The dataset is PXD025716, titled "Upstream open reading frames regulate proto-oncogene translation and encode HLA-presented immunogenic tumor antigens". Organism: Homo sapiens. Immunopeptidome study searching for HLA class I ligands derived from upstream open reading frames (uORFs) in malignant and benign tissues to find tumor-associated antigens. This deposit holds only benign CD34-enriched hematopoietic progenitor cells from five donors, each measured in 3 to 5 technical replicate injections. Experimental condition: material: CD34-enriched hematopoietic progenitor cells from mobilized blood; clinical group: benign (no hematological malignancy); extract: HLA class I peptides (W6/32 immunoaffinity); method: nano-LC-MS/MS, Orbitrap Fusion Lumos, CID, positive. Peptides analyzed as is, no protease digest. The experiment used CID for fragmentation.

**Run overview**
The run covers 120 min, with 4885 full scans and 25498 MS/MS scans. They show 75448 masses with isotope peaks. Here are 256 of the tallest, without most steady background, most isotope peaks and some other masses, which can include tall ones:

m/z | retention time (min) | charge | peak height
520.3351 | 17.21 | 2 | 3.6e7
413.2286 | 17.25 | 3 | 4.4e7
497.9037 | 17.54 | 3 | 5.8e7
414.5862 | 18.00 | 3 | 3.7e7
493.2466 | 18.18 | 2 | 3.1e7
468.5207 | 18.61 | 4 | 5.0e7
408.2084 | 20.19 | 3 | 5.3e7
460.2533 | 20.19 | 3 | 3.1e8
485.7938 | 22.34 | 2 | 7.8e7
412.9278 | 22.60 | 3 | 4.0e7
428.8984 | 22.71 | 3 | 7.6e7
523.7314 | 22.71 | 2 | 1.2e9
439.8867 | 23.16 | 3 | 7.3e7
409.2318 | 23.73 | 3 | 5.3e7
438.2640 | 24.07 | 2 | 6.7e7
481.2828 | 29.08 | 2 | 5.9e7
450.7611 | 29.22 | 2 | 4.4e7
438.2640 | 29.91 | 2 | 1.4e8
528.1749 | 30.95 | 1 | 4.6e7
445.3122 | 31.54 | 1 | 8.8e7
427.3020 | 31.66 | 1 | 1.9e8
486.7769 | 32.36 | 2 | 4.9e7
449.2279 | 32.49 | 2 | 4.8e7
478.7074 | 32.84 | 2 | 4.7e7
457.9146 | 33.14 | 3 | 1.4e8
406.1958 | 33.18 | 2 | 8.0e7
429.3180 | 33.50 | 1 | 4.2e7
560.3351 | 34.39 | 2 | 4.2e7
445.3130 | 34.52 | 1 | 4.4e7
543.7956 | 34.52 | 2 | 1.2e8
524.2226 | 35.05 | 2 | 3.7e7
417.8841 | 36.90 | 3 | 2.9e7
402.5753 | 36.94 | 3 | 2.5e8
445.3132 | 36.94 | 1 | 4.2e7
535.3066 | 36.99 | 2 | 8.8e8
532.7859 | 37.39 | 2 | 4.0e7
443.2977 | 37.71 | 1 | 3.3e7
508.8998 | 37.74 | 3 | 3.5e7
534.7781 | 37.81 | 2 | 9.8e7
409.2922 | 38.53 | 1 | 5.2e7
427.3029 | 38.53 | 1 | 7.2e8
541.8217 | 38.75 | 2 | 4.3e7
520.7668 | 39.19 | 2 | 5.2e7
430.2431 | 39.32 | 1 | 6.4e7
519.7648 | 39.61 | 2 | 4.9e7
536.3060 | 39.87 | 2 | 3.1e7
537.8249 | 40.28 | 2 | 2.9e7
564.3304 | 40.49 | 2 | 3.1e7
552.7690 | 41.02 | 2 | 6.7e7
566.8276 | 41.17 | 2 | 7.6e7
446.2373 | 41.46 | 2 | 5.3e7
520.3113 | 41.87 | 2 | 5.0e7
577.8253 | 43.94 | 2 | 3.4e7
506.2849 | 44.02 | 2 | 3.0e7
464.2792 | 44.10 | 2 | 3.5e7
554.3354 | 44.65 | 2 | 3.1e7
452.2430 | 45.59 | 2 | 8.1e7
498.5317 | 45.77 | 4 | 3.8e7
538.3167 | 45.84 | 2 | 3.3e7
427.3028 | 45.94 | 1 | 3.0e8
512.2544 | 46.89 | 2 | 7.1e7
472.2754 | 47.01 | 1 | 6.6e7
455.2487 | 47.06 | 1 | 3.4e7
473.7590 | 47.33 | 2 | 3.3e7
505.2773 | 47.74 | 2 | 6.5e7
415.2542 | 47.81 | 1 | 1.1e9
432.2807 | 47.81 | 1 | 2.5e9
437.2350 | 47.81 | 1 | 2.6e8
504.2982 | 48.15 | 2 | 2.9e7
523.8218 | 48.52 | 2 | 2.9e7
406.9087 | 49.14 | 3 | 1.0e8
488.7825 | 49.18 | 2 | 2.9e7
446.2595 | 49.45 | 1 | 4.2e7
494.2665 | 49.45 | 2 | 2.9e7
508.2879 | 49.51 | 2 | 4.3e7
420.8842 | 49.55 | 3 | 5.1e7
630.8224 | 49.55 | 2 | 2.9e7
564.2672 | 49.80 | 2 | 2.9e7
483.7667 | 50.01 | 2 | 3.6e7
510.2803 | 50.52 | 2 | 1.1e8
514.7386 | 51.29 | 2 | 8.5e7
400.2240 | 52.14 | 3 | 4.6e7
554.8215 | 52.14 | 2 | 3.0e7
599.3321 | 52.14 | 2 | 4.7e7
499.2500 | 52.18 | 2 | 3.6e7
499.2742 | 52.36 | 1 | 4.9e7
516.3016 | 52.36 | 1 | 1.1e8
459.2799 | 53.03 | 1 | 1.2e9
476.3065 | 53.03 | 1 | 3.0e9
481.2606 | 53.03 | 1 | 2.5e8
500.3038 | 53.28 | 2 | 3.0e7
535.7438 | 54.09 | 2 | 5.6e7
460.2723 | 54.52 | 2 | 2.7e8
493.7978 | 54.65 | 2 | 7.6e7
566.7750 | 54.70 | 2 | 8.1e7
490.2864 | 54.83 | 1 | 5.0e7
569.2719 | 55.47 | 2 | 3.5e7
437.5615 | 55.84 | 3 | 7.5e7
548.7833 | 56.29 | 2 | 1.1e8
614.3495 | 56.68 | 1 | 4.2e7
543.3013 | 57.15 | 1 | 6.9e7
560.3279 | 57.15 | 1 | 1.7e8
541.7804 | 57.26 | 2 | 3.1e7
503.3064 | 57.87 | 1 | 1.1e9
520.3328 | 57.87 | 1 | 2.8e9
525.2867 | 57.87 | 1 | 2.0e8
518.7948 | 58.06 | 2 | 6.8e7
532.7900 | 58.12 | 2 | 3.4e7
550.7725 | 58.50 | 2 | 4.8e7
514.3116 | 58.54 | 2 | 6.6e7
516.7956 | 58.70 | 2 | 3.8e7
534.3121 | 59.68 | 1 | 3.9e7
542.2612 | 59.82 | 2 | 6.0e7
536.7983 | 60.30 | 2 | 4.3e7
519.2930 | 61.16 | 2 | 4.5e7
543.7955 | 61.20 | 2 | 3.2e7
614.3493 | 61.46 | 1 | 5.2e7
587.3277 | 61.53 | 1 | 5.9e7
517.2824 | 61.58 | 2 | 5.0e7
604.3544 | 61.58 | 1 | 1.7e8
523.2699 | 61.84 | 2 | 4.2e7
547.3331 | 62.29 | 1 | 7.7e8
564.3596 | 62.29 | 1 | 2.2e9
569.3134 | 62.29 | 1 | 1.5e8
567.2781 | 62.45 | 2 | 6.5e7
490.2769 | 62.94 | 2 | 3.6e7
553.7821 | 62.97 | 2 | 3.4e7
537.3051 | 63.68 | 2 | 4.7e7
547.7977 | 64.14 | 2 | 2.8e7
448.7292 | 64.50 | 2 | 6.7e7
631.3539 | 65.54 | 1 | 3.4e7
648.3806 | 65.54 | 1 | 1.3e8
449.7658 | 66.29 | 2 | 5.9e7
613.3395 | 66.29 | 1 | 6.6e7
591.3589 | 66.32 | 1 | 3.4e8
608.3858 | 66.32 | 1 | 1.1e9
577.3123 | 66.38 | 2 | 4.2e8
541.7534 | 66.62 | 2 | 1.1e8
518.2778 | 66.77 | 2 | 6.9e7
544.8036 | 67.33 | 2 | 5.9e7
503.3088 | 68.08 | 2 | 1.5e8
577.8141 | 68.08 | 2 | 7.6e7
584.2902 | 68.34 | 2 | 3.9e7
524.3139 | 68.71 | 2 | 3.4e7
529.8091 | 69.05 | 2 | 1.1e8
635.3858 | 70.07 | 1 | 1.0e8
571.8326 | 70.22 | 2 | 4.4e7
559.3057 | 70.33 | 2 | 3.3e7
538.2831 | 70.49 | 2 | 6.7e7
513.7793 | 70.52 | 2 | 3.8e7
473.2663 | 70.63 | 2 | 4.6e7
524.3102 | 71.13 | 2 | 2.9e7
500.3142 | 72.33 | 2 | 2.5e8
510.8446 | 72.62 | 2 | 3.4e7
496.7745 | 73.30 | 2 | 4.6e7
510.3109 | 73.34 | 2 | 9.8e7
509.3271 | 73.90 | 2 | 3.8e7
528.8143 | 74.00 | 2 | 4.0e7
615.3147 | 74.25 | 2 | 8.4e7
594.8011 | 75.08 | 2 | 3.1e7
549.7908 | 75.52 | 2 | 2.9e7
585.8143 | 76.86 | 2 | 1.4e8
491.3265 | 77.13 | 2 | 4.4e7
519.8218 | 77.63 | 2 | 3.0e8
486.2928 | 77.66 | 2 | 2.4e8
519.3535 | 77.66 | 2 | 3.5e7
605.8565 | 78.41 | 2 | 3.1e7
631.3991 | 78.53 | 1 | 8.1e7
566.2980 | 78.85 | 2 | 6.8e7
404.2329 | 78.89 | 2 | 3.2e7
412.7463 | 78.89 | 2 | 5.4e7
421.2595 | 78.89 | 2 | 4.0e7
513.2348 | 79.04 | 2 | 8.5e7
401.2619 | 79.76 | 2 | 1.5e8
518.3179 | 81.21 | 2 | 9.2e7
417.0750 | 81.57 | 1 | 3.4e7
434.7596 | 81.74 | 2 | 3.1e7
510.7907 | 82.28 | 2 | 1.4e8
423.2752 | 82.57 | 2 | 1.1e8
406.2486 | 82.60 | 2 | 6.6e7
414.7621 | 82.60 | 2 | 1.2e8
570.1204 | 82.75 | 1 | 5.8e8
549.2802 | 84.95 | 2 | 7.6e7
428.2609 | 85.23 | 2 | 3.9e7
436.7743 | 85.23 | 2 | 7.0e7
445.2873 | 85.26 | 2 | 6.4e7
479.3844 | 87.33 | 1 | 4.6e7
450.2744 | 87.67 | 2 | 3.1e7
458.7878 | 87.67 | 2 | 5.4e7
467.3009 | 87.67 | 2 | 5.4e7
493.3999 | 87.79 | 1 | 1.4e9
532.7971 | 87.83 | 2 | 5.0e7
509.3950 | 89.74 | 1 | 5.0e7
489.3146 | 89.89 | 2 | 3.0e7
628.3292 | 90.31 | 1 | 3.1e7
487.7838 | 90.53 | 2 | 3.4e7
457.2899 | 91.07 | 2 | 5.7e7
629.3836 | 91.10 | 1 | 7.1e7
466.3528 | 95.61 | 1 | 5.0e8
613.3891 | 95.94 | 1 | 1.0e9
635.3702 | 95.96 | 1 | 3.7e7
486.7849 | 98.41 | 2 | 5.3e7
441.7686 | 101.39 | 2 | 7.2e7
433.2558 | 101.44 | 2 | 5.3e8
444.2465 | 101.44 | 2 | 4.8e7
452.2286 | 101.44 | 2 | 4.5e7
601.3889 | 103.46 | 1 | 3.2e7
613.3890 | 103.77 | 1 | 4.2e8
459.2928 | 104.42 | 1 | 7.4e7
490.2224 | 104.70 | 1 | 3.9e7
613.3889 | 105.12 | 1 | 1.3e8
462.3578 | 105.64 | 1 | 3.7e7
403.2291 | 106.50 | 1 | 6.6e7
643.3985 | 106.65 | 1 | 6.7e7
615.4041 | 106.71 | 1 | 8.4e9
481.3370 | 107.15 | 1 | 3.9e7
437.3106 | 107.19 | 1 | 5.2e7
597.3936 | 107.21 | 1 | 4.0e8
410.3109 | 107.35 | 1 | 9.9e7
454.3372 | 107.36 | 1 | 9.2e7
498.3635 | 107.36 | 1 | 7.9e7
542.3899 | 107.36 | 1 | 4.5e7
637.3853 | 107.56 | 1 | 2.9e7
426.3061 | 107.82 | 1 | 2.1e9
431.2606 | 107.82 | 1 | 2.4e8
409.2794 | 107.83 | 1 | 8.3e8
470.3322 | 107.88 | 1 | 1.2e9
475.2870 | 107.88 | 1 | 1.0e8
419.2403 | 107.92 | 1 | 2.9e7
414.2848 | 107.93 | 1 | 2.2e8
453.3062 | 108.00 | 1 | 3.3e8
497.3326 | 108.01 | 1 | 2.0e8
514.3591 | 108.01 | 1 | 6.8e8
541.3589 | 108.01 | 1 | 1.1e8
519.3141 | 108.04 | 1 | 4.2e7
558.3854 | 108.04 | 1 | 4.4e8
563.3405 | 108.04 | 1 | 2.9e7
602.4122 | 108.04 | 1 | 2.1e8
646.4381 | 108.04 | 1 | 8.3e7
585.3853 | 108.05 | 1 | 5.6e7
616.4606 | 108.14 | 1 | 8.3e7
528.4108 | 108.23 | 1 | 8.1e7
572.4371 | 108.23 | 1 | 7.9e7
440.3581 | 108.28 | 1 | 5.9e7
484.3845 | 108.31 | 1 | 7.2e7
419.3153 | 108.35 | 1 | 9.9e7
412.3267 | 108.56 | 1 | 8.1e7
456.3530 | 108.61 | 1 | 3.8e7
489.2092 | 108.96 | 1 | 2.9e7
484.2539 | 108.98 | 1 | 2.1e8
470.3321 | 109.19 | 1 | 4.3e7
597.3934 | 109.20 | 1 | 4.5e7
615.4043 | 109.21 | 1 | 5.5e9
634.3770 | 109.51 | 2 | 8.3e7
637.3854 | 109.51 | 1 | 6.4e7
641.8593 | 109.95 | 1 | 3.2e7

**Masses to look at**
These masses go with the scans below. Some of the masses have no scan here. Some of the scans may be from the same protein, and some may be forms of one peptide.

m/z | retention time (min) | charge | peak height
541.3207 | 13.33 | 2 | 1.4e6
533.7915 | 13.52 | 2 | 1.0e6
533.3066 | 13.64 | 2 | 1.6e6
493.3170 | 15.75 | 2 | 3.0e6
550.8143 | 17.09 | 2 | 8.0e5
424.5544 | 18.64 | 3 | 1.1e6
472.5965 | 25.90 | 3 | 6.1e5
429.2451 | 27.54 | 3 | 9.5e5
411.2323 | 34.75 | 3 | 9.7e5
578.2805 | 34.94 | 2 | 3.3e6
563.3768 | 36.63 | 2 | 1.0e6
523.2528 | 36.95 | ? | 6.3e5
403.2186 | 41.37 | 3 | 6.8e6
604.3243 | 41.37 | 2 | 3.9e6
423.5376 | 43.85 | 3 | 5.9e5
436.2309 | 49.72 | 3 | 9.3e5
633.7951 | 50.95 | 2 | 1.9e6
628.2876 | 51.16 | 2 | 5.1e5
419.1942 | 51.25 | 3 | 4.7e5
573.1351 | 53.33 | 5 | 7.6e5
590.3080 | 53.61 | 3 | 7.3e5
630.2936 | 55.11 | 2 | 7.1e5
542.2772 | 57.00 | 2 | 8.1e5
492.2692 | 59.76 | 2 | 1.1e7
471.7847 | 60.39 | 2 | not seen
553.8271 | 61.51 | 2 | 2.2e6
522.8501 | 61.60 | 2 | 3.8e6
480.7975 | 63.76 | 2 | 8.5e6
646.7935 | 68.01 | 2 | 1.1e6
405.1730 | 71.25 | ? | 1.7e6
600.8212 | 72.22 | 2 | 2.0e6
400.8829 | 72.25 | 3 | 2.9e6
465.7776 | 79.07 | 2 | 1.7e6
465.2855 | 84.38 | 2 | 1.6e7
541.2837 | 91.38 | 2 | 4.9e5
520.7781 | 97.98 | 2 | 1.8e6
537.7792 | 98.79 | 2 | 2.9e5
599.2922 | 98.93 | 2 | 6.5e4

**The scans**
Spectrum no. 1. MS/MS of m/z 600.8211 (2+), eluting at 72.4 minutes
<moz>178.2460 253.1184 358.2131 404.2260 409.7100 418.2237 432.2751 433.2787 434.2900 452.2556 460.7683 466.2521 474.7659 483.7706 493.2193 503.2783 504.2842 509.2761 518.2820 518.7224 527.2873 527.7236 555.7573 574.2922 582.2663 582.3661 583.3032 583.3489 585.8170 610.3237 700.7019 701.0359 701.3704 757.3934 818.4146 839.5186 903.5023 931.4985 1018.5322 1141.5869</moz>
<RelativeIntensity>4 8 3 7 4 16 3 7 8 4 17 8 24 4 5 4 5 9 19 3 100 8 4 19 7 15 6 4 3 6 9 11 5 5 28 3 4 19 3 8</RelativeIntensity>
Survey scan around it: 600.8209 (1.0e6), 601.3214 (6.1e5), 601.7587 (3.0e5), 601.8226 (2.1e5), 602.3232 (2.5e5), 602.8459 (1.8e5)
Assignment: RRMFPFLSF
Probability: 99%
Could also be: n/a
Marked peaks: b6-NH3 at 818.4146, b7 2+ at 474.7659, b7-NH3 at 931.4985, b8 2+ at 518.2820, b4-NH3 at 574.2922, b6 2+ at 418.2237, b8-H2O 2+ at 509.2761, y2 at 253.1184, b7-NH3 2+ at 466.2521, y5 at 610.3237, y6 at 757.3934, b6-NH3 2+ at 409.7100, internal PFL at 358.2131, b8-NH3 at 1018.5322

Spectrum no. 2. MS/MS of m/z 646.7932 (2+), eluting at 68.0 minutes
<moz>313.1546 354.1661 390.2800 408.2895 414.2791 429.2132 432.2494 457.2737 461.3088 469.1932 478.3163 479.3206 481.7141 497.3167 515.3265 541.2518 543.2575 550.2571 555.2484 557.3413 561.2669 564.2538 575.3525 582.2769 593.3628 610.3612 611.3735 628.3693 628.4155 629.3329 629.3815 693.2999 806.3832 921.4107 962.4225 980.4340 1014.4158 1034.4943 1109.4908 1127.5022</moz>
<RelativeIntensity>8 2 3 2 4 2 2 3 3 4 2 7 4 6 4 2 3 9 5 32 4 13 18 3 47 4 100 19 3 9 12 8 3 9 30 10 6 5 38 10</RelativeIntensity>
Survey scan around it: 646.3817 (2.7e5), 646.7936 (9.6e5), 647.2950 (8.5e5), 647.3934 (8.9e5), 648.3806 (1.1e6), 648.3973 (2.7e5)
Assignment: EEIDIHNEFF
Probability: 99%
Could also be: n/a
Marked peaks: b9-H2O at 1109.4908, b8-H2O at 962.4225, b9 2+ at 564.2538, b9 at 1127.5022, b8 at 980.4340, y7 at 921.4107, y2 at 313.1546, y5 at 693.2999, y8 at 1034.4943, b9-H2O 2+ at 555.2484, b4-H2O at 469.1932, b8-H2O 2+ at 481.7141, y9 2+ at 582.2769, y6 at 806.3832, b3-H2O at 354.1661

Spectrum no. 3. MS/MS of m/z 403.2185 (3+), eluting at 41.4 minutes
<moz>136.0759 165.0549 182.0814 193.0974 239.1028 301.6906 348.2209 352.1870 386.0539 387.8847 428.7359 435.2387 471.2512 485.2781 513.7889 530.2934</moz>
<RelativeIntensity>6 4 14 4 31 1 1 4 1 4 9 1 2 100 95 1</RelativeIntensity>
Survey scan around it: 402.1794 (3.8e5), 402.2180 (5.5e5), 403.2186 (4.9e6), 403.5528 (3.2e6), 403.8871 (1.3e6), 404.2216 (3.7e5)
Assignment: RRSDVEILGY
Probability: 90%
Could also be: n/a
Marked peaks: b8 2+ at 485.2781, b9 2+ at 513.7889, y2 at 239.1028, y1 at 182.0814, b7 2+ at 428.7359, imm. Y at 136.0759, y3 at 352.1870

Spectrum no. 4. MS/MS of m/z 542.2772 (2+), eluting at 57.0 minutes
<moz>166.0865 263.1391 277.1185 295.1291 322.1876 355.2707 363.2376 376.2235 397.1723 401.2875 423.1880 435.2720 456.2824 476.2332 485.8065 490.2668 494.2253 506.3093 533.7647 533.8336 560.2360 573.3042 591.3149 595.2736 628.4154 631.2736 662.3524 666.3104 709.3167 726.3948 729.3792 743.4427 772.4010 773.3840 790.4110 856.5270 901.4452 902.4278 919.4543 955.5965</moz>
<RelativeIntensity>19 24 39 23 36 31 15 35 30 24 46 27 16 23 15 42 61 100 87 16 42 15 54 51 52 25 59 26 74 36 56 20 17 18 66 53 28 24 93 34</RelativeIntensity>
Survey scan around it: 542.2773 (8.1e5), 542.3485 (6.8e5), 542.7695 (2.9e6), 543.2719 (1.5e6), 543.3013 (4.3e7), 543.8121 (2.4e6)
Assignment: EEVGYAIRF
Probability: 99%
Could also be: n/a
Marked peaks: y4 at 506.3093, precursor-NH3 2+ at 533.7647, b5-H2O at 560.2360, y6 at 726.3948, y2 at 322.1876, b4-H2O at 397.1723, b8-NH3 at 901.4452, y3 at 435.2720, b6-H2O at 631.2736, y1 at 166.0865

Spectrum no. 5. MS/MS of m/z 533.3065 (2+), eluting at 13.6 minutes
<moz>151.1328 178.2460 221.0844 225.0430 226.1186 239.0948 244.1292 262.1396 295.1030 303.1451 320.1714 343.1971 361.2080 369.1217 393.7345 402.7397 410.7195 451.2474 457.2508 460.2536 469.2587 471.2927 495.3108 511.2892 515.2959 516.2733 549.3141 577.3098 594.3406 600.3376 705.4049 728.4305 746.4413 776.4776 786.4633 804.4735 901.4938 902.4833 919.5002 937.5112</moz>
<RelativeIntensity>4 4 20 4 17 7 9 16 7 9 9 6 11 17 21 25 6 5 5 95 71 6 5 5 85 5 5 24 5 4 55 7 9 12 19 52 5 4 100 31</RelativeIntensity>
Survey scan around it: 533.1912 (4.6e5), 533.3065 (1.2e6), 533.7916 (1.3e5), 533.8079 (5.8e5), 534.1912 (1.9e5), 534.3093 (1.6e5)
Assignment: YRTGVKVDK
Probability: 99%
Could also be: n/a
Marked peaks: b8 at 919.5002, b8 2+ at 460.2536, b6 at 705.4049, b7 at 804.4735, b7 2+ at 402.7397, b5 at 577.3098, b7-H2O 2+ at 393.7345, b7-H2O at 786.4633, y2 at 262.1396, a7 at 776.4776, y3 at 361.2080, b2 at 320.1714, y2-H2O at 244.1292, b2-NH3 at 303.1451, y7 at 746.4413, y7-H2O at 728.4305, y3-H2O at 343.1971, y4-H2O at 471.2927, a5 at 549.3141, b8-H2O 2+ at 451.2474, b8-H2O at 901.4938

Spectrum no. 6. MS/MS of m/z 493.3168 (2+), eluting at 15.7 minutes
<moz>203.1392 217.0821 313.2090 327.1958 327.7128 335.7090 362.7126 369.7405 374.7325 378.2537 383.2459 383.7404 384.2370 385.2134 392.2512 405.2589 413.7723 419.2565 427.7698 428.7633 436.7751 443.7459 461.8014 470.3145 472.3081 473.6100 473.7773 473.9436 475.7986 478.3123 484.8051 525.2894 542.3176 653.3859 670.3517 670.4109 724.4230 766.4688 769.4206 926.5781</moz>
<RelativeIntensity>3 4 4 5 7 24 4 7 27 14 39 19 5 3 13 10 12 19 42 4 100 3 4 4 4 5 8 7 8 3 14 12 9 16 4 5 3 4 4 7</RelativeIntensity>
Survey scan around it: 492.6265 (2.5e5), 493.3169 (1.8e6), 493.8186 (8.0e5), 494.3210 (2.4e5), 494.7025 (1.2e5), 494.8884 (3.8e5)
Assignment: RRSAAKIAL
Probability: 99%
Could also be: n/a
Marked peaks: b8 2+ at 427.7698, b7-H2O 2+ at 383.2459, b6 2+ at 335.7090, b7-NH3 2+ at 383.7404, b8-NH3 2+ at 419.2565, b6-NH3 at 653.3859, precursor-NH3 2+ at 484.8051, b7 2+ at 392.2512, b5-NH3 at 525.2894, b5 at 542.3176, b6 at 670.4109, b6-NH3 2+ at 327.1958, b2 at 313.2090, b7-NH3 at 766.4688, y2 at 203.1392

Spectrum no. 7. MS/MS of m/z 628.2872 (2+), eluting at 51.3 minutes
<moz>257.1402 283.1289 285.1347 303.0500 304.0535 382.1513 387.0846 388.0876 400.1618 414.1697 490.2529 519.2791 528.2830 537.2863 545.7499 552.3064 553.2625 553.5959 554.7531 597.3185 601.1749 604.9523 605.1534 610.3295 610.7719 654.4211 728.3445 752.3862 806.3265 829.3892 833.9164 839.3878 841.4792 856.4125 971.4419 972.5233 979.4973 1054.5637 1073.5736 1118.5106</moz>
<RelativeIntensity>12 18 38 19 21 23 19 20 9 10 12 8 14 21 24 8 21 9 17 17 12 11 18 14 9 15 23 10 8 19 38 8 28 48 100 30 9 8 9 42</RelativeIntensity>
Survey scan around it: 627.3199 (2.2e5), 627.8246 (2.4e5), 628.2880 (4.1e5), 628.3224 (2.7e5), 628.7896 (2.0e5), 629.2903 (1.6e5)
Assignment: HFDQMFQRF
Probability: 99%
Could also be: n/a
Marked peaks: y7 at 971.4419, y6 at 856.4125, y8 at 1118.5106, b2 at 285.1347, b8 2+ at 545.7499, b3-H2O at 382.1513, y4 at 597.3185, a2 at 257.1402, b3 at 400.1618, b6 at 806.3265, y6-NH3 at 839.3878

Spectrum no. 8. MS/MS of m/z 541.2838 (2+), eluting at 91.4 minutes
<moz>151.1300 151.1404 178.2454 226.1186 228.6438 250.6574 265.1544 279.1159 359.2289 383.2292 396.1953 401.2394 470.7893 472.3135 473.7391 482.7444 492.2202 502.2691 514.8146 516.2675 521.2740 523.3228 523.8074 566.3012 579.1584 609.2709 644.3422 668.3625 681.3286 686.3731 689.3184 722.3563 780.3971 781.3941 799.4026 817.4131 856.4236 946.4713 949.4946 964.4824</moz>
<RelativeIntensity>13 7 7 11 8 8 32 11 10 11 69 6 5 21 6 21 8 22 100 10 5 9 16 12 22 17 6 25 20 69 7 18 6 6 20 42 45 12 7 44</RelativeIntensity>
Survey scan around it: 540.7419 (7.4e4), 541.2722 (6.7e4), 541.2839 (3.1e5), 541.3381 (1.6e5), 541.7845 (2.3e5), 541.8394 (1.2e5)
Assignment: SLTVDGIMFV
Probability: 99%
Could also be: n/a
Marked peaks: y3 at 396.1953, b7 at 686.3731, b9 at 964.4824, b8 at 817.4131, y2 at 265.1544, b7-H2O at 668.3625, b8-H2O at 799.4026, y6 at 681.3286, y5 at 566.3012, b9-H2O at 946.4713, internal MF at 279.1159, b4-H2O at 383.2292, b5 at 516.2675, b4 at 401.2394, y7 at 780.3971
Probably mixed in: TYNMVLNLL, charge 2, m/z 540.79; its peaks: y3 at 359.2289, y4 at 472.3135, b5 at 609.2709, b6 at 722.3563

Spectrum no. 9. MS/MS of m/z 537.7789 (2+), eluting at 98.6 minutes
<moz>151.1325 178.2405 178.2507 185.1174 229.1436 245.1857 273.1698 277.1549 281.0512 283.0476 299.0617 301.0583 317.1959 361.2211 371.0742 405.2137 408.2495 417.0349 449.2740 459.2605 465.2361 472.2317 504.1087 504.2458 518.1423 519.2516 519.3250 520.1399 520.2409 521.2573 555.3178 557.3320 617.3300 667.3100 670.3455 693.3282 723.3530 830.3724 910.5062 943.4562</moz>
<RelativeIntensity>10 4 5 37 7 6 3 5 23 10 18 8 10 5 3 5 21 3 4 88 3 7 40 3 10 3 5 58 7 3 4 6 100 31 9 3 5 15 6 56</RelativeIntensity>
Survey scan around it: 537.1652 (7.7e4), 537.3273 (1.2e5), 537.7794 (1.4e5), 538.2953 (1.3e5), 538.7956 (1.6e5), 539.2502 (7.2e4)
Assignment: AYGLDFYIL
Probability: 99%
Could also be: n/a
Marked peaks: b8 at 943.4562, b6 at 667.3100, y3 at 408.2495, b7 at 830.3724, y5 at 670.3455, b5 at 520.2409, y2 at 245.1857, b4 at 405.2137, y4 at 555.3178
Probably mixed in: NEFLLPPVF, charge 2, m/z 538.30; its peaks: y4 at 459.2605, b4 at 504.2458, b5 at 617.3300, b8 at 910.5062

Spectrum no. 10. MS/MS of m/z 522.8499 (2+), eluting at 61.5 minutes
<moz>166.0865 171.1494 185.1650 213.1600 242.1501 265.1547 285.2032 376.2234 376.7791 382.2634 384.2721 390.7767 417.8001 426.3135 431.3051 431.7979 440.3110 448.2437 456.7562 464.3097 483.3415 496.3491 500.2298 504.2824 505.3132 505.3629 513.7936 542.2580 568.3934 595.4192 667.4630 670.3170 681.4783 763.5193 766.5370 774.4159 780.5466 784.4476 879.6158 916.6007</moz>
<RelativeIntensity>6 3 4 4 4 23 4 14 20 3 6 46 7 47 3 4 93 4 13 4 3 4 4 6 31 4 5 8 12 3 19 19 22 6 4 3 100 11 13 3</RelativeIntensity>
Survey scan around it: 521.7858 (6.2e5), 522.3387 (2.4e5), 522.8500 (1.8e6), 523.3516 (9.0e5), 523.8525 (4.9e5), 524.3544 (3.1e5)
Assignment: KRLGILVVF
Probability: 99%
Could also be: n/a
Marked peaks: b7 at 780.5466, b8 2+ at 440.3110, b7 2+ at 390.7767, y2 at 265.1547, b6 at 681.4783, b8 at 879.6158, b5 at 568.3934, y1 at 166.0865, b7-NH3 at 763.5193, b8-NH3 2+ at 431.7979, internal LV-CO at 185.1650, b2 at 285.2032, internal LV at 213.1600, y8 at 916.6007, b7-NH3 2+ at 382.2634, b8-H2O 2+ at 431.3051
Probably mixed in: AENNIQPIF, charge 2, m/z 523.27; its peaks: y3 at 376.2234, y4 at 504.2824, b5 at 542.2580, b6 at 670.3170

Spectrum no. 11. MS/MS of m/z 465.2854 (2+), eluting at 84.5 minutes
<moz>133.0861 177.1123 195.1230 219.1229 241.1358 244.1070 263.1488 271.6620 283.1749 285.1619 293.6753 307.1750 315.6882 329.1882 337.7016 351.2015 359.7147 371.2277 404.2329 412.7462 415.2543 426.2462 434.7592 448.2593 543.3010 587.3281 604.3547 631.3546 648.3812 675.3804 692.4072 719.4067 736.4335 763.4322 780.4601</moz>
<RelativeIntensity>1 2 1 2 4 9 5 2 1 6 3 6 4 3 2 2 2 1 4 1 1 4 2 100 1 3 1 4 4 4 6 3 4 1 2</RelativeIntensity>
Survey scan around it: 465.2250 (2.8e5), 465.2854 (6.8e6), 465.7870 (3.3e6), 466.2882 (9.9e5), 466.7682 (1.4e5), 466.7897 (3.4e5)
Assignment: unidentified

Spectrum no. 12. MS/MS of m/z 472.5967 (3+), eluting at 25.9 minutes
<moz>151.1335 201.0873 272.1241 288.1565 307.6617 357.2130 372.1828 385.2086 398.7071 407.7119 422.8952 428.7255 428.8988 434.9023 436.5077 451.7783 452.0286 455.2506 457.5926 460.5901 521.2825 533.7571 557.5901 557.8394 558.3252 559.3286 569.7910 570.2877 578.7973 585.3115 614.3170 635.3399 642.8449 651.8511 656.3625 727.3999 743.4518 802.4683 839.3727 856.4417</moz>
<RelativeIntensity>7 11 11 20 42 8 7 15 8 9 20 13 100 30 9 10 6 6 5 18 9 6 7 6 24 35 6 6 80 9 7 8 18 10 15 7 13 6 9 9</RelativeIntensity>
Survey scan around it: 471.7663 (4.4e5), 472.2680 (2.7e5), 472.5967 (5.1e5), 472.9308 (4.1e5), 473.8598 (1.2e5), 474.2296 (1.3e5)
Assignment: RRWDEKAVDKL
Probability: 99%
Could also be: n/a
Marked peaks: b9 2+ at 578.7973, b4 2+ at 307.6617, b10 2+ at 642.8449, b8 2+ at 521.2825, y3-H2O at 357.2130, b5 2+ at 372.1828, b4 at 614.3170, b9-NH3 2+ at 570.2877, y7 at 802.4683, b9-H2O 2+ at 569.7910

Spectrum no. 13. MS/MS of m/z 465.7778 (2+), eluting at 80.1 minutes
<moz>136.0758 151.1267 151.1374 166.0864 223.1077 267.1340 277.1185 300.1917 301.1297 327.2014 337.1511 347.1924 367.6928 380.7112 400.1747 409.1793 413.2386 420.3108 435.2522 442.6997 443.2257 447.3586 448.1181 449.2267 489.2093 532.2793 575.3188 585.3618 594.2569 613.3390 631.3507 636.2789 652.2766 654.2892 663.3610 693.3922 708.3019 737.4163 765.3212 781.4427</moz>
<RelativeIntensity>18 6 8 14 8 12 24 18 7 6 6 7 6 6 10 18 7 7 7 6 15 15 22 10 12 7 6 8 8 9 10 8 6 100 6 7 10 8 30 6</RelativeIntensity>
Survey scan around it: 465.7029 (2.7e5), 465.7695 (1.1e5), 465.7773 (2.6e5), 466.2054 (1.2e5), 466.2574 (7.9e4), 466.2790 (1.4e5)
Assignment: no confident match

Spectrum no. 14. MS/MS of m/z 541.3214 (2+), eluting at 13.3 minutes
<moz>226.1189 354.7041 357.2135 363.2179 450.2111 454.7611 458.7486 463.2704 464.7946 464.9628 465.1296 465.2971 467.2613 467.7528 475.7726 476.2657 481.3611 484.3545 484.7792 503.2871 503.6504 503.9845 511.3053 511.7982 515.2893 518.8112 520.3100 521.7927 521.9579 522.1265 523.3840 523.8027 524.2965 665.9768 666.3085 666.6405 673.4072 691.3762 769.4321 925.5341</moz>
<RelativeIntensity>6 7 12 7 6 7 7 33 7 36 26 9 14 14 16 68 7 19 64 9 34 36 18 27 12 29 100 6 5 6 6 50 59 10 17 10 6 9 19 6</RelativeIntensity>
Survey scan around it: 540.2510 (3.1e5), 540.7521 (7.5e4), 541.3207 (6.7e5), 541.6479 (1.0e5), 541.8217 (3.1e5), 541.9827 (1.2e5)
Assignment: RRARANPQL
Probability: 90%
Could also be: n/a
Marked peaks: y8 2+ at 463.2704, y7 at 769.4321, b8 2+ at 475.7726, b8-NH3 2+ at 467.2613, y3 at 357.2135, b6-NH3 2+ at 354.7041, b6 2+ at 363.2179, y8-NH3 2+ at 454.7611, y8 at 925.5341

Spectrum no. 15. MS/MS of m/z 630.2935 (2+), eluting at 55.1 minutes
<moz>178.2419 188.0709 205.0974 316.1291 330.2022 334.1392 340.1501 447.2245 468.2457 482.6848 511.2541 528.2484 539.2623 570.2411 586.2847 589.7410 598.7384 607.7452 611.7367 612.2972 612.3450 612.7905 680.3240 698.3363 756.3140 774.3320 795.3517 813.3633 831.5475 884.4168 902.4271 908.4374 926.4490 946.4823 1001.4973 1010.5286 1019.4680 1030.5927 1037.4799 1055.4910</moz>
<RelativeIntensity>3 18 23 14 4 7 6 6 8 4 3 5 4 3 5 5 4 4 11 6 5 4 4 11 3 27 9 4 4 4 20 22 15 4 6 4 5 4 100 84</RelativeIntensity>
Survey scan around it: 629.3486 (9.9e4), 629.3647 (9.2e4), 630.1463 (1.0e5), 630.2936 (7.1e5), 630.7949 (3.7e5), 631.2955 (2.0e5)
Assignment: EEVKPDDLEW
Probability: 99%
Could also be: n/a
Marked peaks: b9-H2O at 1037.4799, b9 at 1055.4910, y6 at 774.3320, y1 at 205.0974, b8-H2O at 908.4374, y7 at 902.4271, b8 at 926.4490, y2-H2O at 316.1291, b6 at 698.3363, b7-H2O at 795.3517, b4-H2O at 468.2457, y2 at 334.1392, b3-H2O at 340.1501, y8 at 1001.4973, y3 at 447.2245, b9 2+ at 528.2484, b6-H2O at 680.3240, b7 at 813.3633, y7-H2O at 884.4168, internal PDDLE at 570.2411, y6-H2O at 756.3140

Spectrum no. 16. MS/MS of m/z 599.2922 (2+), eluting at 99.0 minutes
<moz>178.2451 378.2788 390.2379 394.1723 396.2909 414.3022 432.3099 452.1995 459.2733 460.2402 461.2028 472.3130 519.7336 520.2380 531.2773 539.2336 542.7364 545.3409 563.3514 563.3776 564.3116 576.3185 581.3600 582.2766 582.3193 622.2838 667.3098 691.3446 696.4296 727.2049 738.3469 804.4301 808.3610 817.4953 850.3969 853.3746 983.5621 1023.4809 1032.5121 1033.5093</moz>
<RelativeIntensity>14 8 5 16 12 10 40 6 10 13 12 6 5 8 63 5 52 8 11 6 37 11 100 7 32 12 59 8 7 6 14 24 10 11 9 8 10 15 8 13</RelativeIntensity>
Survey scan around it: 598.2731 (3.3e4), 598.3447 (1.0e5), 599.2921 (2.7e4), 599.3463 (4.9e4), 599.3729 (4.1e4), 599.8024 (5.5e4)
Assignment: SLFDGFADGLGV
Probability: 99%
Could also be: n/a
Marked peaks: y6 at 531.2773, b6 at 667.3098, b10 at 1023.4809, b7 at 738.3469, y5 at 460.2402, y9 at 850.3969, b5 at 520.2380, b8 at 853.3746
Probably mixed in: IYIWDLNNF, charge 2, m/z 599.30; its peaks: b3 at 390.2379, y3 at 394.1723, b4 at 576.3185, y5 at 622.2838, b5 at 691.3446, b6 at 804.4301, y6 at 808.3610, b8 at 1032.5121

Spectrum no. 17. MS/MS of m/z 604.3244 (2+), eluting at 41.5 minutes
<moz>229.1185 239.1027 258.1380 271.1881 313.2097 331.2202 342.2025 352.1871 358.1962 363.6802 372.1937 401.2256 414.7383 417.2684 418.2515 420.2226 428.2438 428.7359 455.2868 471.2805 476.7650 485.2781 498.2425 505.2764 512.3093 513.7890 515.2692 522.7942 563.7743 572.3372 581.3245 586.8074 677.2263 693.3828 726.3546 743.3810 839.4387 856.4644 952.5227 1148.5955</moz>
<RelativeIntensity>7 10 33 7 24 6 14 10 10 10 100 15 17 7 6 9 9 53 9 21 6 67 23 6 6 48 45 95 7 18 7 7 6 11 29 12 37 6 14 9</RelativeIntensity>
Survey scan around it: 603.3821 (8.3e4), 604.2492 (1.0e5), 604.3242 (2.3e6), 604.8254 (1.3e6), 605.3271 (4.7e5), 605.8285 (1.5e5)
Same neutral mass as scan 3, in a different charge state and at about the same time. Shared peaks include that scan's b7 2+, b8 2+, b9 2+, y2 and y3.
Assignment: RRSDVEILGY
Probability: 99%
Could also be: n/a
Marked peaks: b6 2+ at 372.1937, b8 2+ at 485.2781, b7 2+ at 428.7359, b9 2+ at 513.7890, b4 at 515.2692, b7-NH3 at 839.4387, b6-NH3 at 726.3546, b2 at 313.2097, b4-NH3 at 498.2425, b8-NH3 at 952.5227, internal VEI at 342.2025, b6 at 743.3810, y6 at 693.3828, b6-NH3 2+ at 363.6802, y3 at 352.1871, y2 at 239.1027, b7-NH3 2+ at 420.2226, internal VEIL at 455.2868, internal VE at 229.1185, b7 at 856.4644, b9-NH3 2+ at 505.2764, b8-NH3 2+ at 476.7650

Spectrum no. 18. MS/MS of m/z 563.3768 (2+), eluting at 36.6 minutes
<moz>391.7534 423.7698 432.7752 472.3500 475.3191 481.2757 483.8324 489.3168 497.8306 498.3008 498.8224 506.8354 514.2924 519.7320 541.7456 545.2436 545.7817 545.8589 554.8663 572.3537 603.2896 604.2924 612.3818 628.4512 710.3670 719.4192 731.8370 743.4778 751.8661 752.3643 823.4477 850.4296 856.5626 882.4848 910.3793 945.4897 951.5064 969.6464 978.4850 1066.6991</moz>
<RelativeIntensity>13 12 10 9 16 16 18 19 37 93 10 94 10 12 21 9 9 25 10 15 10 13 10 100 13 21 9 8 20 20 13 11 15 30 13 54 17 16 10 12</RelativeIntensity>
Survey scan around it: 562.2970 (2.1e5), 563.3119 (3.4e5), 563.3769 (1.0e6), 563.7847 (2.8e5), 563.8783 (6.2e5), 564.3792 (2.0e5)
Assignment: RLLDRKVLL
Probability: 99%
Could also be: n/a
Marked peaks: y5 at 628.4512, b4 at 498.3008, b8 2+ at 497.8306, b8-NH3 2+ at 489.3168, y8 at 969.6464, b4-NH3 at 481.2757, y7 at 856.5626, b6 2+ at 391.7534, precursor-NH3 2+ at 554.8663, b7-NH3 2+ at 432.7752, y4 at 472.3500, y6 at 743.4778
Probably mixed in: SRYFGVLQR, charge 2, m/z 563.31; its peaks: y5 at 572.3537, b6 at 710.3670, y6 at 719.4192, b7 at 823.4477, y7 at 882.4848, b8 at 951.5064

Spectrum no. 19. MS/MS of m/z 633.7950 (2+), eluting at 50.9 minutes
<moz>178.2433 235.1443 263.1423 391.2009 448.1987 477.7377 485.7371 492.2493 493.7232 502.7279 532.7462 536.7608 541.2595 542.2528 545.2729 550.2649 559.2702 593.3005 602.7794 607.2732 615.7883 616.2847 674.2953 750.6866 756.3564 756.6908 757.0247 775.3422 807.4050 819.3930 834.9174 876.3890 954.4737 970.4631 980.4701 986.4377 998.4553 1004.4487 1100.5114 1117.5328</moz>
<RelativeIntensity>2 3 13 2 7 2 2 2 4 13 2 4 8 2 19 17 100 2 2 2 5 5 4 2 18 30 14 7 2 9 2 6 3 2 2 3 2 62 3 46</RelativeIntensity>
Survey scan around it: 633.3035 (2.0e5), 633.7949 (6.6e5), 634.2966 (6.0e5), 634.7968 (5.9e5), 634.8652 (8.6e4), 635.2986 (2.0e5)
Assignment: FYHPETTQLM
Probability: 99%
Could also be: n/a
Marked peaks: b9 2+ at 559.2702, b8 at 1004.4487, b9 at 1117.5328, b9-H2O 2+ at 550.2649, y2 at 263.1423, b8 2+ at 502.7279, y7 at 819.3930, b3 at 448.1987, b6 at 775.3422, b7 at 876.3890, b8-H2O 2+ at 493.7232, b5 at 674.2953, b9-NH3 at 1100.5114, b8-H2O at 986.4377, y4 at 492.2493, y3 at 391.2009, y5 at 593.3005

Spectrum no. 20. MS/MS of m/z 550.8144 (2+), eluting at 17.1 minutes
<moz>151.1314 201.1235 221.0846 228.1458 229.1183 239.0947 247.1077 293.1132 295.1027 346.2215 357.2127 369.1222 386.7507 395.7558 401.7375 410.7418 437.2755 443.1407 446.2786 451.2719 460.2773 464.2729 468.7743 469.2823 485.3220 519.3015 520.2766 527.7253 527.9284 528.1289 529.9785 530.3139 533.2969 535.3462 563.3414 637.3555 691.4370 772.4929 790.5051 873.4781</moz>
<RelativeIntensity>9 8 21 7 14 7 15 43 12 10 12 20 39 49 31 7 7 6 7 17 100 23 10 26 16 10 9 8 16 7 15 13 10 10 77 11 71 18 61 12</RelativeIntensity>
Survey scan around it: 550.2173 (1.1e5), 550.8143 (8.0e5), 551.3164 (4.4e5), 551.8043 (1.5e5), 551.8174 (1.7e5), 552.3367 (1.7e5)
Assignment: ARHVVKVEY
Probability: 99%
Could also be: n/a
Marked peaks: b8 2+ at 460.2773, b5 at 563.3414, b6 at 691.4370, b7 at 790.5051, b7 2+ at 395.7558, y2-H2O at 293.1132, b7-H2O 2+ at 386.7507, b4 at 464.2729, b7-H2O at 772.4929, b8-H2O 2+ at 451.2719, internal VE at 229.1183, internal KVE at 357.2127, y7 at 873.4781, y5 at 637.3555, b6 2+ at 346.2215, a5 at 535.3462, y4-H2O at 520.2766, internal VE-CO at 201.1235, b2 at 228.1458

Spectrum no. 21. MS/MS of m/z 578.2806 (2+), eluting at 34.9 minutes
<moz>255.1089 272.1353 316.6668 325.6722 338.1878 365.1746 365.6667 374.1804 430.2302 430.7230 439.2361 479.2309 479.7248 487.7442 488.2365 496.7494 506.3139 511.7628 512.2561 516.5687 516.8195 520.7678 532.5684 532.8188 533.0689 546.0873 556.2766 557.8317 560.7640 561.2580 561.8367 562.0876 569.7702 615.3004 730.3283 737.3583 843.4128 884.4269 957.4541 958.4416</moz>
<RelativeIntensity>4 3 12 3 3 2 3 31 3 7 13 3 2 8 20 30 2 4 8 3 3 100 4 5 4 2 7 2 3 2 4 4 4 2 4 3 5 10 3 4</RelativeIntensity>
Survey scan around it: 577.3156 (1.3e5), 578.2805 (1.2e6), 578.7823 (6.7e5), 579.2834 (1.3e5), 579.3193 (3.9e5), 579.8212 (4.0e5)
Assignment: DRFGRDLNY
Probability: 99%
Could also be: n/a
Marked peaks: y8 2+ at 520.7678, b6 2+ at 374.1804, b5 2+ at 316.6668, y7 at 884.4269, y8-NH3 2+ at 512.2561, b8 2+ at 487.7442, b7 2+ at 430.7230, b7-NH3 at 843.4128, y8-H2O 2+ at 511.7628, b6-NH3 at 730.3283, precursor-NH3 2+ at 569.7702, b2-NH3 at 255.1089, b8-NH3 at 957.4541, y6 at 737.3583, b8-NH3 2+ at 479.2309, b2 at 272.1353, b6-NH3 2+ at 365.6667, b6-H2O 2+ at 365.1746, b5-NH3 at 615.3004

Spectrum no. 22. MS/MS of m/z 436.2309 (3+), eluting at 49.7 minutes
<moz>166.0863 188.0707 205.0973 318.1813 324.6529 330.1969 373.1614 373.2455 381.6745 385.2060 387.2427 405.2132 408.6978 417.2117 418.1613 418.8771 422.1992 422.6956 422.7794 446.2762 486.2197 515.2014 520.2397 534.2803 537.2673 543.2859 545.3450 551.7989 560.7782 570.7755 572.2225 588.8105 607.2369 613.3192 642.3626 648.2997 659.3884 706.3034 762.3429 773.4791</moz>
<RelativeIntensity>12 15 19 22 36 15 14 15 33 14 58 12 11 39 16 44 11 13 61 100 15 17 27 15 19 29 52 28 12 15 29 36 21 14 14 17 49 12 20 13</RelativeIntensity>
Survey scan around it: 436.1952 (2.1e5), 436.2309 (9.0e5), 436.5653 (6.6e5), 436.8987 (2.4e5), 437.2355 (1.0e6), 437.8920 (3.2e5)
Assignment: KEFDQNVKLW
Probability: 99%
Could also be: n/a
Marked peaks: y3 at 446.2762, y4 at 545.3450, y5 at 659.3884, b5 2+ at 324.6529, b6 2+ at 381.6745, b9-NH3 2+ at 543.2859, b9 2+ at 551.7989, b4 at 520.2397, y2 at 318.1813, b6 at 762.3429, y1 at 205.0973, b5 at 648.2997, y5 2+ at 330.1969, y5-NH3 at 642.3626, b6-NH3 2+ at 373.1614, b7-NH3 2+ at 422.6956, b3 at 405.2132, b7-H2O 2+ at 422.1992

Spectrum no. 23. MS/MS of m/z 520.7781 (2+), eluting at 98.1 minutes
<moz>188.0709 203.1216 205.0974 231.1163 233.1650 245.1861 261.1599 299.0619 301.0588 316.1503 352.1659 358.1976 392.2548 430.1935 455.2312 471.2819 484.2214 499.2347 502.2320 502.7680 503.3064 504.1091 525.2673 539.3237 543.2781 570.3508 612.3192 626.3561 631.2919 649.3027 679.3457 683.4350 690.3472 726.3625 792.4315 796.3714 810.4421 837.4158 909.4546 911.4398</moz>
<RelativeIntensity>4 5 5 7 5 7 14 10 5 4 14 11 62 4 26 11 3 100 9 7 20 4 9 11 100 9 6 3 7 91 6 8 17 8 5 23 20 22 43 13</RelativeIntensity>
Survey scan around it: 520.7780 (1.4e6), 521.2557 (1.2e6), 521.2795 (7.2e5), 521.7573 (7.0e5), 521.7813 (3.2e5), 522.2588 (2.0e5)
Assignment: VMPSSFFLL
Probability: 99%
Could also be: n/a
Marked peaks: b6 at 649.3027, y3 at 392.2548, b8 at 909.4546, b7 at 796.3714, y7 at 810.4421, internal FL at 261.1599, y4 at 539.3237, b5 at 502.2320, b6-H2O at 631.2919, b2 at 231.1163, y2 at 245.1861, internal PSSFFL at 679.3457, y7-H2O at 792.4315, internal FL-CO at 233.1650, a2 at 203.1216, y5 at 626.3561, b5-H2O at 484.2214
Probably mixed in: SEVGGLFFW, charge 2, m/z 521.26; its peaks: y1 at 205.0974, b3 at 316.1503, y2 at 352.1659, b5 at 430.1935, y3 at 499.2347, b6 at 543.2781, y4 at 612.3192, b7 at 690.3472, y6 at 726.3625, b8 at 837.4158

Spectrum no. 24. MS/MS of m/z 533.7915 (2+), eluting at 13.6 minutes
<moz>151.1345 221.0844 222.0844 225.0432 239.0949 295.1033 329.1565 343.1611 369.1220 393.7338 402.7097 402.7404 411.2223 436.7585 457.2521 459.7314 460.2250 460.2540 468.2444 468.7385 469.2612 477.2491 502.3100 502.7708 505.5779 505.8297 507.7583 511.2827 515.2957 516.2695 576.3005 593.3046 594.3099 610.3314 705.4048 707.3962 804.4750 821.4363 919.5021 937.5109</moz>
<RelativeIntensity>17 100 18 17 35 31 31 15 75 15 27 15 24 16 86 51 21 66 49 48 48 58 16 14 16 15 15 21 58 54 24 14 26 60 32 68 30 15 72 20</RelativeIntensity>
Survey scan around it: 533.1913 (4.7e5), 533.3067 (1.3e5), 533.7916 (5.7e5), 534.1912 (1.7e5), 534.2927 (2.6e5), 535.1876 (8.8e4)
Assignment: GRDKHINNL
Probability: 99%
Could also be: n/a
Marked peaks: b4 at 457.2521, b6 at 707.3962, y5 at 610.3314, b8-NH3 2+ at 459.7314, b8 2+ at 468.2444, b3 at 329.1565, b7-NH3 2+ at 402.7097, b5 at 594.3099, b7 2+ at 411.2223, b5-H2O at 576.3005, y3-NH3 at 343.1611, b7 at 821.4363, y5-NH3 at 593.3046

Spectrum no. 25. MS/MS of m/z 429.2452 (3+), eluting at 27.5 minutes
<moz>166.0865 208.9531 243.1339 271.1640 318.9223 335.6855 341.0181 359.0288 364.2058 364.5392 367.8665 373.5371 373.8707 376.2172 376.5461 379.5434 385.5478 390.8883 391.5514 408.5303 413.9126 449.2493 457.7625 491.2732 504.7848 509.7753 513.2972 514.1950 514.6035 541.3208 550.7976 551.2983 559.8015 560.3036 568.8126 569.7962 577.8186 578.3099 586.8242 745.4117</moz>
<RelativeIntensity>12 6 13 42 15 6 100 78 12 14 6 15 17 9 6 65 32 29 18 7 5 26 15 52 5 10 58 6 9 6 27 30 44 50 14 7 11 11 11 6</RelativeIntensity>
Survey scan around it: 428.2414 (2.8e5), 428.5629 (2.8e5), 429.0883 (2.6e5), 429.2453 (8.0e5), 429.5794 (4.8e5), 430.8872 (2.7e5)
Assignment: RRIDEINKEL
Probability: 99%
Could also be: n/a
Marked peaks: b8 2+ at 513.2972, b4 2+ at 271.1640, b7 2+ at 449.2493, b9-H2O 2+ at 568.8126, y2-H2O at 243.1339, y6-H2O 2+ at 364.2058, b9 2+ at 577.8186, b5 2+ at 335.6855, b4 at 541.3208, y6 at 745.4117, b8-NH3 2+ at 504.7848

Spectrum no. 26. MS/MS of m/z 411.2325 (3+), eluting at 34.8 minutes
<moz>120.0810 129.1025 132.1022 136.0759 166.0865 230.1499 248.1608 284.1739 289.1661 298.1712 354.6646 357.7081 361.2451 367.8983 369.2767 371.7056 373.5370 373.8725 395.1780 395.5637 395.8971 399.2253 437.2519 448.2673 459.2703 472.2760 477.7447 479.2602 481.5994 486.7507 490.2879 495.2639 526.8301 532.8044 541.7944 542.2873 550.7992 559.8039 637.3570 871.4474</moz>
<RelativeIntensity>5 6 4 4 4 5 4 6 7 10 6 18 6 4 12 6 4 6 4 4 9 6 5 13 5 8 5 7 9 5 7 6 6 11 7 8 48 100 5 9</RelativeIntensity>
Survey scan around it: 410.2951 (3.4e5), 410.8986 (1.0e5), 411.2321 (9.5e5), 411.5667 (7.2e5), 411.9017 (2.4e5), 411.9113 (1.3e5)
Assignment: YRKFFETKL
Probability: 99%
Could also be: n/a
Marked peaks: b8 2+ at 550.7992, b3 at 448.2673, b4 2+ at 298.1712, b6 at 871.4474, y4-H2O at 472.2760, b8-NH3 2+ at 542.2873, b4-H2O 2+ at 289.1661, y4 at 490.2879, b8-H2O 2+ at 541.7944, y3 at 361.2451, b5 2+ at 371.7056, b7-H2O 2+ at 477.7447, y5 at 637.3570, imm. F at 120.0810, b7 2+ at 486.7507, imm. Y at 136.0759, y1 at 132.1022

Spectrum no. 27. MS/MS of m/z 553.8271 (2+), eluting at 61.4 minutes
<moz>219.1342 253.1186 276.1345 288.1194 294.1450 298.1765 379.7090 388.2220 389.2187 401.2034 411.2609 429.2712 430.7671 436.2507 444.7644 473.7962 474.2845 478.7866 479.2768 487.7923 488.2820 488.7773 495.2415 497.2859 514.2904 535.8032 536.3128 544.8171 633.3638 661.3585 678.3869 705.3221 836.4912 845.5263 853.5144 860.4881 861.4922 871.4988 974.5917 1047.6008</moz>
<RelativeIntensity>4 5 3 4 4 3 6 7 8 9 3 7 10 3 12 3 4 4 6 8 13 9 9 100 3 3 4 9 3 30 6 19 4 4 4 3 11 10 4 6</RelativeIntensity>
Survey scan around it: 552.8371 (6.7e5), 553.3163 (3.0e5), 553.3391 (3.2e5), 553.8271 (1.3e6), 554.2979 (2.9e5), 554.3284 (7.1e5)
Assignment: RRFAFPLSL
Probability: 99%
Could also be: n/a
Marked peaks: b5-NH3 at 661.3585, b8 2+ at 488.2820, b7 2+ at 444.7644, b7-NH3 at 871.4988, precursor-H2O 2+ at 544.8171, b6 2+ at 388.2220, y4 at 429.2712, b8-H2O 2+ at 479.2768, b6-NH3 2+ at 379.7090, b5 at 678.3869, y2 at 219.1342, b7-NH3 2+ at 436.2507, b4-NH3 at 514.2904, internal PLS at 298.1765, y4-H2O at 411.2609

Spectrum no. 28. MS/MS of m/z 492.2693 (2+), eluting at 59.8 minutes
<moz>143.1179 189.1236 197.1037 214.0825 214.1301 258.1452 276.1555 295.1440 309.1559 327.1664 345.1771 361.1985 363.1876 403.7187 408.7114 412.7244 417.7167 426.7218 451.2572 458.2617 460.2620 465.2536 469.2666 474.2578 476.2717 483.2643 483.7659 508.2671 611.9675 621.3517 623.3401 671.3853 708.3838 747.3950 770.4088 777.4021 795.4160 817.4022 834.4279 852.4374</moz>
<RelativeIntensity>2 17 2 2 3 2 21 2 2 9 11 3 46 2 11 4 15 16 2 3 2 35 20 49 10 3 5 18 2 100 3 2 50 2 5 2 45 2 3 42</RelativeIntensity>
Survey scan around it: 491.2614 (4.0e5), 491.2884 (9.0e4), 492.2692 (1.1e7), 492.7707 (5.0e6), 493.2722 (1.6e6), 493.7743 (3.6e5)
Assignment: GRFFLSSGL
Probability: 99%
Could also be: n/a
Marked peaks: b5 at 621.3517, b6 at 708.3838, y4 at 363.1876, b7 at 795.4160, b8 at 852.4374, y3 at 276.1555, b4 at 508.2671, y2 at 189.1236, b8 2+ at 426.7218, b8-H2O 2+ at 417.7167, y4-H2O at 345.1771, y5 at 476.2717, y7 at 770.4088, precursor-H2O 2+ at 483.2643, y6 at 623.3401, b3 at 361.1985, y5-H2O at 458.2617, b8-H2O at 834.4279, b2 at 214.1301, b7-H2O at 777.4021, y3-H2O at 258.1452, internal FF at 295.1440, b2-NH3 at 197.1037

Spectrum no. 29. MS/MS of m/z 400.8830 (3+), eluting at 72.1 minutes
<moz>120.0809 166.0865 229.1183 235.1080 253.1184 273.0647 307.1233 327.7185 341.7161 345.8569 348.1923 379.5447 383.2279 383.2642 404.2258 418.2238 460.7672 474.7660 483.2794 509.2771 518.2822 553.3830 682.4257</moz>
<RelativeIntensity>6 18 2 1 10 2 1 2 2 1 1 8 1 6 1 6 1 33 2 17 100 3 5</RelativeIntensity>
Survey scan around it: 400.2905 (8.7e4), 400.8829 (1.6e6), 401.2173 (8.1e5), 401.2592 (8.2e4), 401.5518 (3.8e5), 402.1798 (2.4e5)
The same neutral mass as scan 1, at another charge and at about the same time. The peaks in common include that scan's b6 2+, b7 2+, b8 2+ and y2.
Assignment: RRMFPFLSF
Probability: 90%
Could also be: n/a
Marked peaks: b8 2+ at 518.2822, b7 2+ at 474.7660, y1 at 166.0865, b8-H2O 2+ at 509.2771, y2 at 253.1184, imm. F at 120.0809, b6 2+ at 418.2238, y3-H2O at 348.1923, y2-H2O at 235.1080

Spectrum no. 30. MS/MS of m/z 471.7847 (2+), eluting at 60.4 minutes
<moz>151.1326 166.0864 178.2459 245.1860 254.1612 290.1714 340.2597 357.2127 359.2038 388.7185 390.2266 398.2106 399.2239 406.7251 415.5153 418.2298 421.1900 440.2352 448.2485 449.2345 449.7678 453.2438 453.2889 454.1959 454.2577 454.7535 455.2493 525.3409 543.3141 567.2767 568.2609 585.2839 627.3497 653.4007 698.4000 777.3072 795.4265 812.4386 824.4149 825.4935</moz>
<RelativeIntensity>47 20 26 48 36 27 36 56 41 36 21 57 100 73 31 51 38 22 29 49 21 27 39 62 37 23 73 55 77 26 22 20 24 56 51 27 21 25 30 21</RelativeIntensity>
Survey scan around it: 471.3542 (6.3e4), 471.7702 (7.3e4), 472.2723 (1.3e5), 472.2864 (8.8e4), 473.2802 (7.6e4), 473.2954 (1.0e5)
Assignment: ALIQVQATV
Probability: 90%
Could also be: n/a
Marked peaks: b6 at 653.4007, b5 at 525.3409, y4 at 418.2298, y3 at 290.1714, y6-H2O at 627.3497, b8 at 825.4935

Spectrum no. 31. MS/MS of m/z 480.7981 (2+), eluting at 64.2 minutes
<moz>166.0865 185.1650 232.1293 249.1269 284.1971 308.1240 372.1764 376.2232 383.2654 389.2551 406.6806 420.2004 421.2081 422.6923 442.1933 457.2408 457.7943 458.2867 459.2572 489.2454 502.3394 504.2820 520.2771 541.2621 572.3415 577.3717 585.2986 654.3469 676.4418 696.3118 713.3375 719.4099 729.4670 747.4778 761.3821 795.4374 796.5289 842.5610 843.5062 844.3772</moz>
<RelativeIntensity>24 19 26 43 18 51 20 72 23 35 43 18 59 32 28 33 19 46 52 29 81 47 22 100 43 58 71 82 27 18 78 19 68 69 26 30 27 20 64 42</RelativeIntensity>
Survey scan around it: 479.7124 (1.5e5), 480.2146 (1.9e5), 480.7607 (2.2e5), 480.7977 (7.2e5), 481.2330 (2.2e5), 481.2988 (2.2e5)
Assignment: KLFIGGLNV
Probability: 99%
Could also be: n/a
Marked peaks: b4 at 502.3394, b7 at 729.4670, b8 at 843.5062, y5 at 459.2572, y6 at 572.3415, b3 at 389.2551, y2 at 232.1293, y7 at 719.4099

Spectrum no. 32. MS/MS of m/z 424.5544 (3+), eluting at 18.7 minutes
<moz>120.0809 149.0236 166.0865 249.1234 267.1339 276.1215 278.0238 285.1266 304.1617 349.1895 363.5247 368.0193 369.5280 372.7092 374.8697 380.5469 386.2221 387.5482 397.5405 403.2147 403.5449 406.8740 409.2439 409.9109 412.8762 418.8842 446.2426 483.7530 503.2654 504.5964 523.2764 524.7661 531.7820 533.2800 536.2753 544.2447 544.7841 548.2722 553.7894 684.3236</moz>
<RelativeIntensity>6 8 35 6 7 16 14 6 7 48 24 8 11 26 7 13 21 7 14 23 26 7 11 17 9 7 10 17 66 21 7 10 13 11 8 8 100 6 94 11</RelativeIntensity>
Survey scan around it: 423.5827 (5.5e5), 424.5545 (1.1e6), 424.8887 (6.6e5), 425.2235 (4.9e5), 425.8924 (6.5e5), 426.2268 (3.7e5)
Assignment: RRKTSDFNTF
Probability: 90%
Could also be: n/a
Marked peaks: b9-H2O 2+ at 544.7841, b9 2+ at 553.7894, b8 2+ at 503.2654, y1 at 166.0865, b6 2+ at 372.7092, b7 2+ at 446.2426, y2 at 267.1339, y2-H2O at 249.1234, imm. F at 120.0809

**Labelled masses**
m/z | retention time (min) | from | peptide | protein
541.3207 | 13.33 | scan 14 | RRARANPQL | APOL2
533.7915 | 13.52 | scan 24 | GRDKHINNL | CEP85
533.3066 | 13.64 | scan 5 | YRTGVKVDK | ARHGDIB
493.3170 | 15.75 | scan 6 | RRSAAKIAL | LIX1L
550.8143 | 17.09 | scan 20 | ARHVVKVEY | VRK2
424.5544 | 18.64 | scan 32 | RRKTSDFNTF | CHORDC1
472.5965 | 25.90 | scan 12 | RRWDEKAVDKL | SMC1A
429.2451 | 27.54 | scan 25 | RRIDEINKEL | SMC1A
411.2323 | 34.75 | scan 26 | YRKFFETKL | U2SURP
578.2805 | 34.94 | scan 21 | DRFGRDLNY | HNRNPH1 (or a close relative)
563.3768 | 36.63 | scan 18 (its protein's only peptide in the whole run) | RLLDRKVLL | GOLPH3L (rests on one peptide)
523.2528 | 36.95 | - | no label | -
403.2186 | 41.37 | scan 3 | RRSDVEILGY | VRK2
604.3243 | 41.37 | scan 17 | RRSDVEILGY | VRK2
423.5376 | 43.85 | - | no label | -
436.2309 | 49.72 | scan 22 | KEFDQNVKLW | CHORDC1
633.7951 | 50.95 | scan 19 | FYHPETTQLM | FXR1
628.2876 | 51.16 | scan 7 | HFDQMFQRF | FIG4
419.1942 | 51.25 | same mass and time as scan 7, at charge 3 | HFDQMFQRF | FIG4
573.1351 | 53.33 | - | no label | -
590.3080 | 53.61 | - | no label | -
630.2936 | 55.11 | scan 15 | EEVKPDDLEW | SECISBP2L
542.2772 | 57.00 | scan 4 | EEVGYAIRF | DHX38
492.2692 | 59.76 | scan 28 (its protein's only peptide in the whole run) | GRFFLSSGL | TMEM43 (rests on one peptide)
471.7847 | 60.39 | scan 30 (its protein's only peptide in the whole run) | ALIQVQATV | SLC41A1 (or a close relative) (rests on one peptide)
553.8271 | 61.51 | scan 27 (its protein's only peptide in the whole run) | RRFAFPLSL | EIF2B5 (rests on one peptide)
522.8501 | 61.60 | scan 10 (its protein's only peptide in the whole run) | KRLGILVVF | TEX261 (rests on one peptide)
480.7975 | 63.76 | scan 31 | KLFIGGLNV | HNRNPA0
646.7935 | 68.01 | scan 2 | EEIDIHNEFF | FIG4
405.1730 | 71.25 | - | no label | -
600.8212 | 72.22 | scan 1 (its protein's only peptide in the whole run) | RRMFPFLSF | EOMES (or a close relative) (rests on one peptide)
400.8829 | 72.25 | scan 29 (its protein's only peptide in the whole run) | RRMFPFLSF | EOMES (or a close relative) (rests on one peptide)
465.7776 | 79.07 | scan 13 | no label | -
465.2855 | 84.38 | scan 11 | no label | -
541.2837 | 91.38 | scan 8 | SLTVDGIMFV | DHX38
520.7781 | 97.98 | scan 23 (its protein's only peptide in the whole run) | VMPSSFFLL | TIPRL (rests on one peptide)
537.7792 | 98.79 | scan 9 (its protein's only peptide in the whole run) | AYGLDFYIL | MRPL28 (rests on one peptide)
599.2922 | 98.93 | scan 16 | SLFDGFADGLGV | PJA2 (or a close relative)

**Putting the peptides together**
- Scans 2 and 7: 2 peptides of Polyphosphoinositide phosphatase (FIG4, Q92562). These scans cover residues 360-368 and 669-678 of its 907 residues.
- Scans 3, 17 and 20: 2 peptides of Serine/threonine-protein kinase VRK2 (VRK2, Q86Y07). These scans cover residues 56-64 and 229-238 of its 508 residues.
- Scans 4 and 8: 2 peptides of Pre-mRNA-splicing factor ATP-dependent RNA helicase PRP16 (DHX38, Q92620). These scans cover residues 607-615 and 811-820 of its 1227 residues.
- Scans 12 and 25: 2 peptides of Structural maintenance of chromosomes protein 1A (SMC1A, Q14683). These scans cover residues 468-477 and 664-674 of its 1233 residues.
- Scans 22 and 32: 2 peptides of Cysteine and histidine-rich domain-containing protein 1 (CHORDC1, Q9UHD1). These scans cover residues 196-205 and 274-283 of its 332 residues.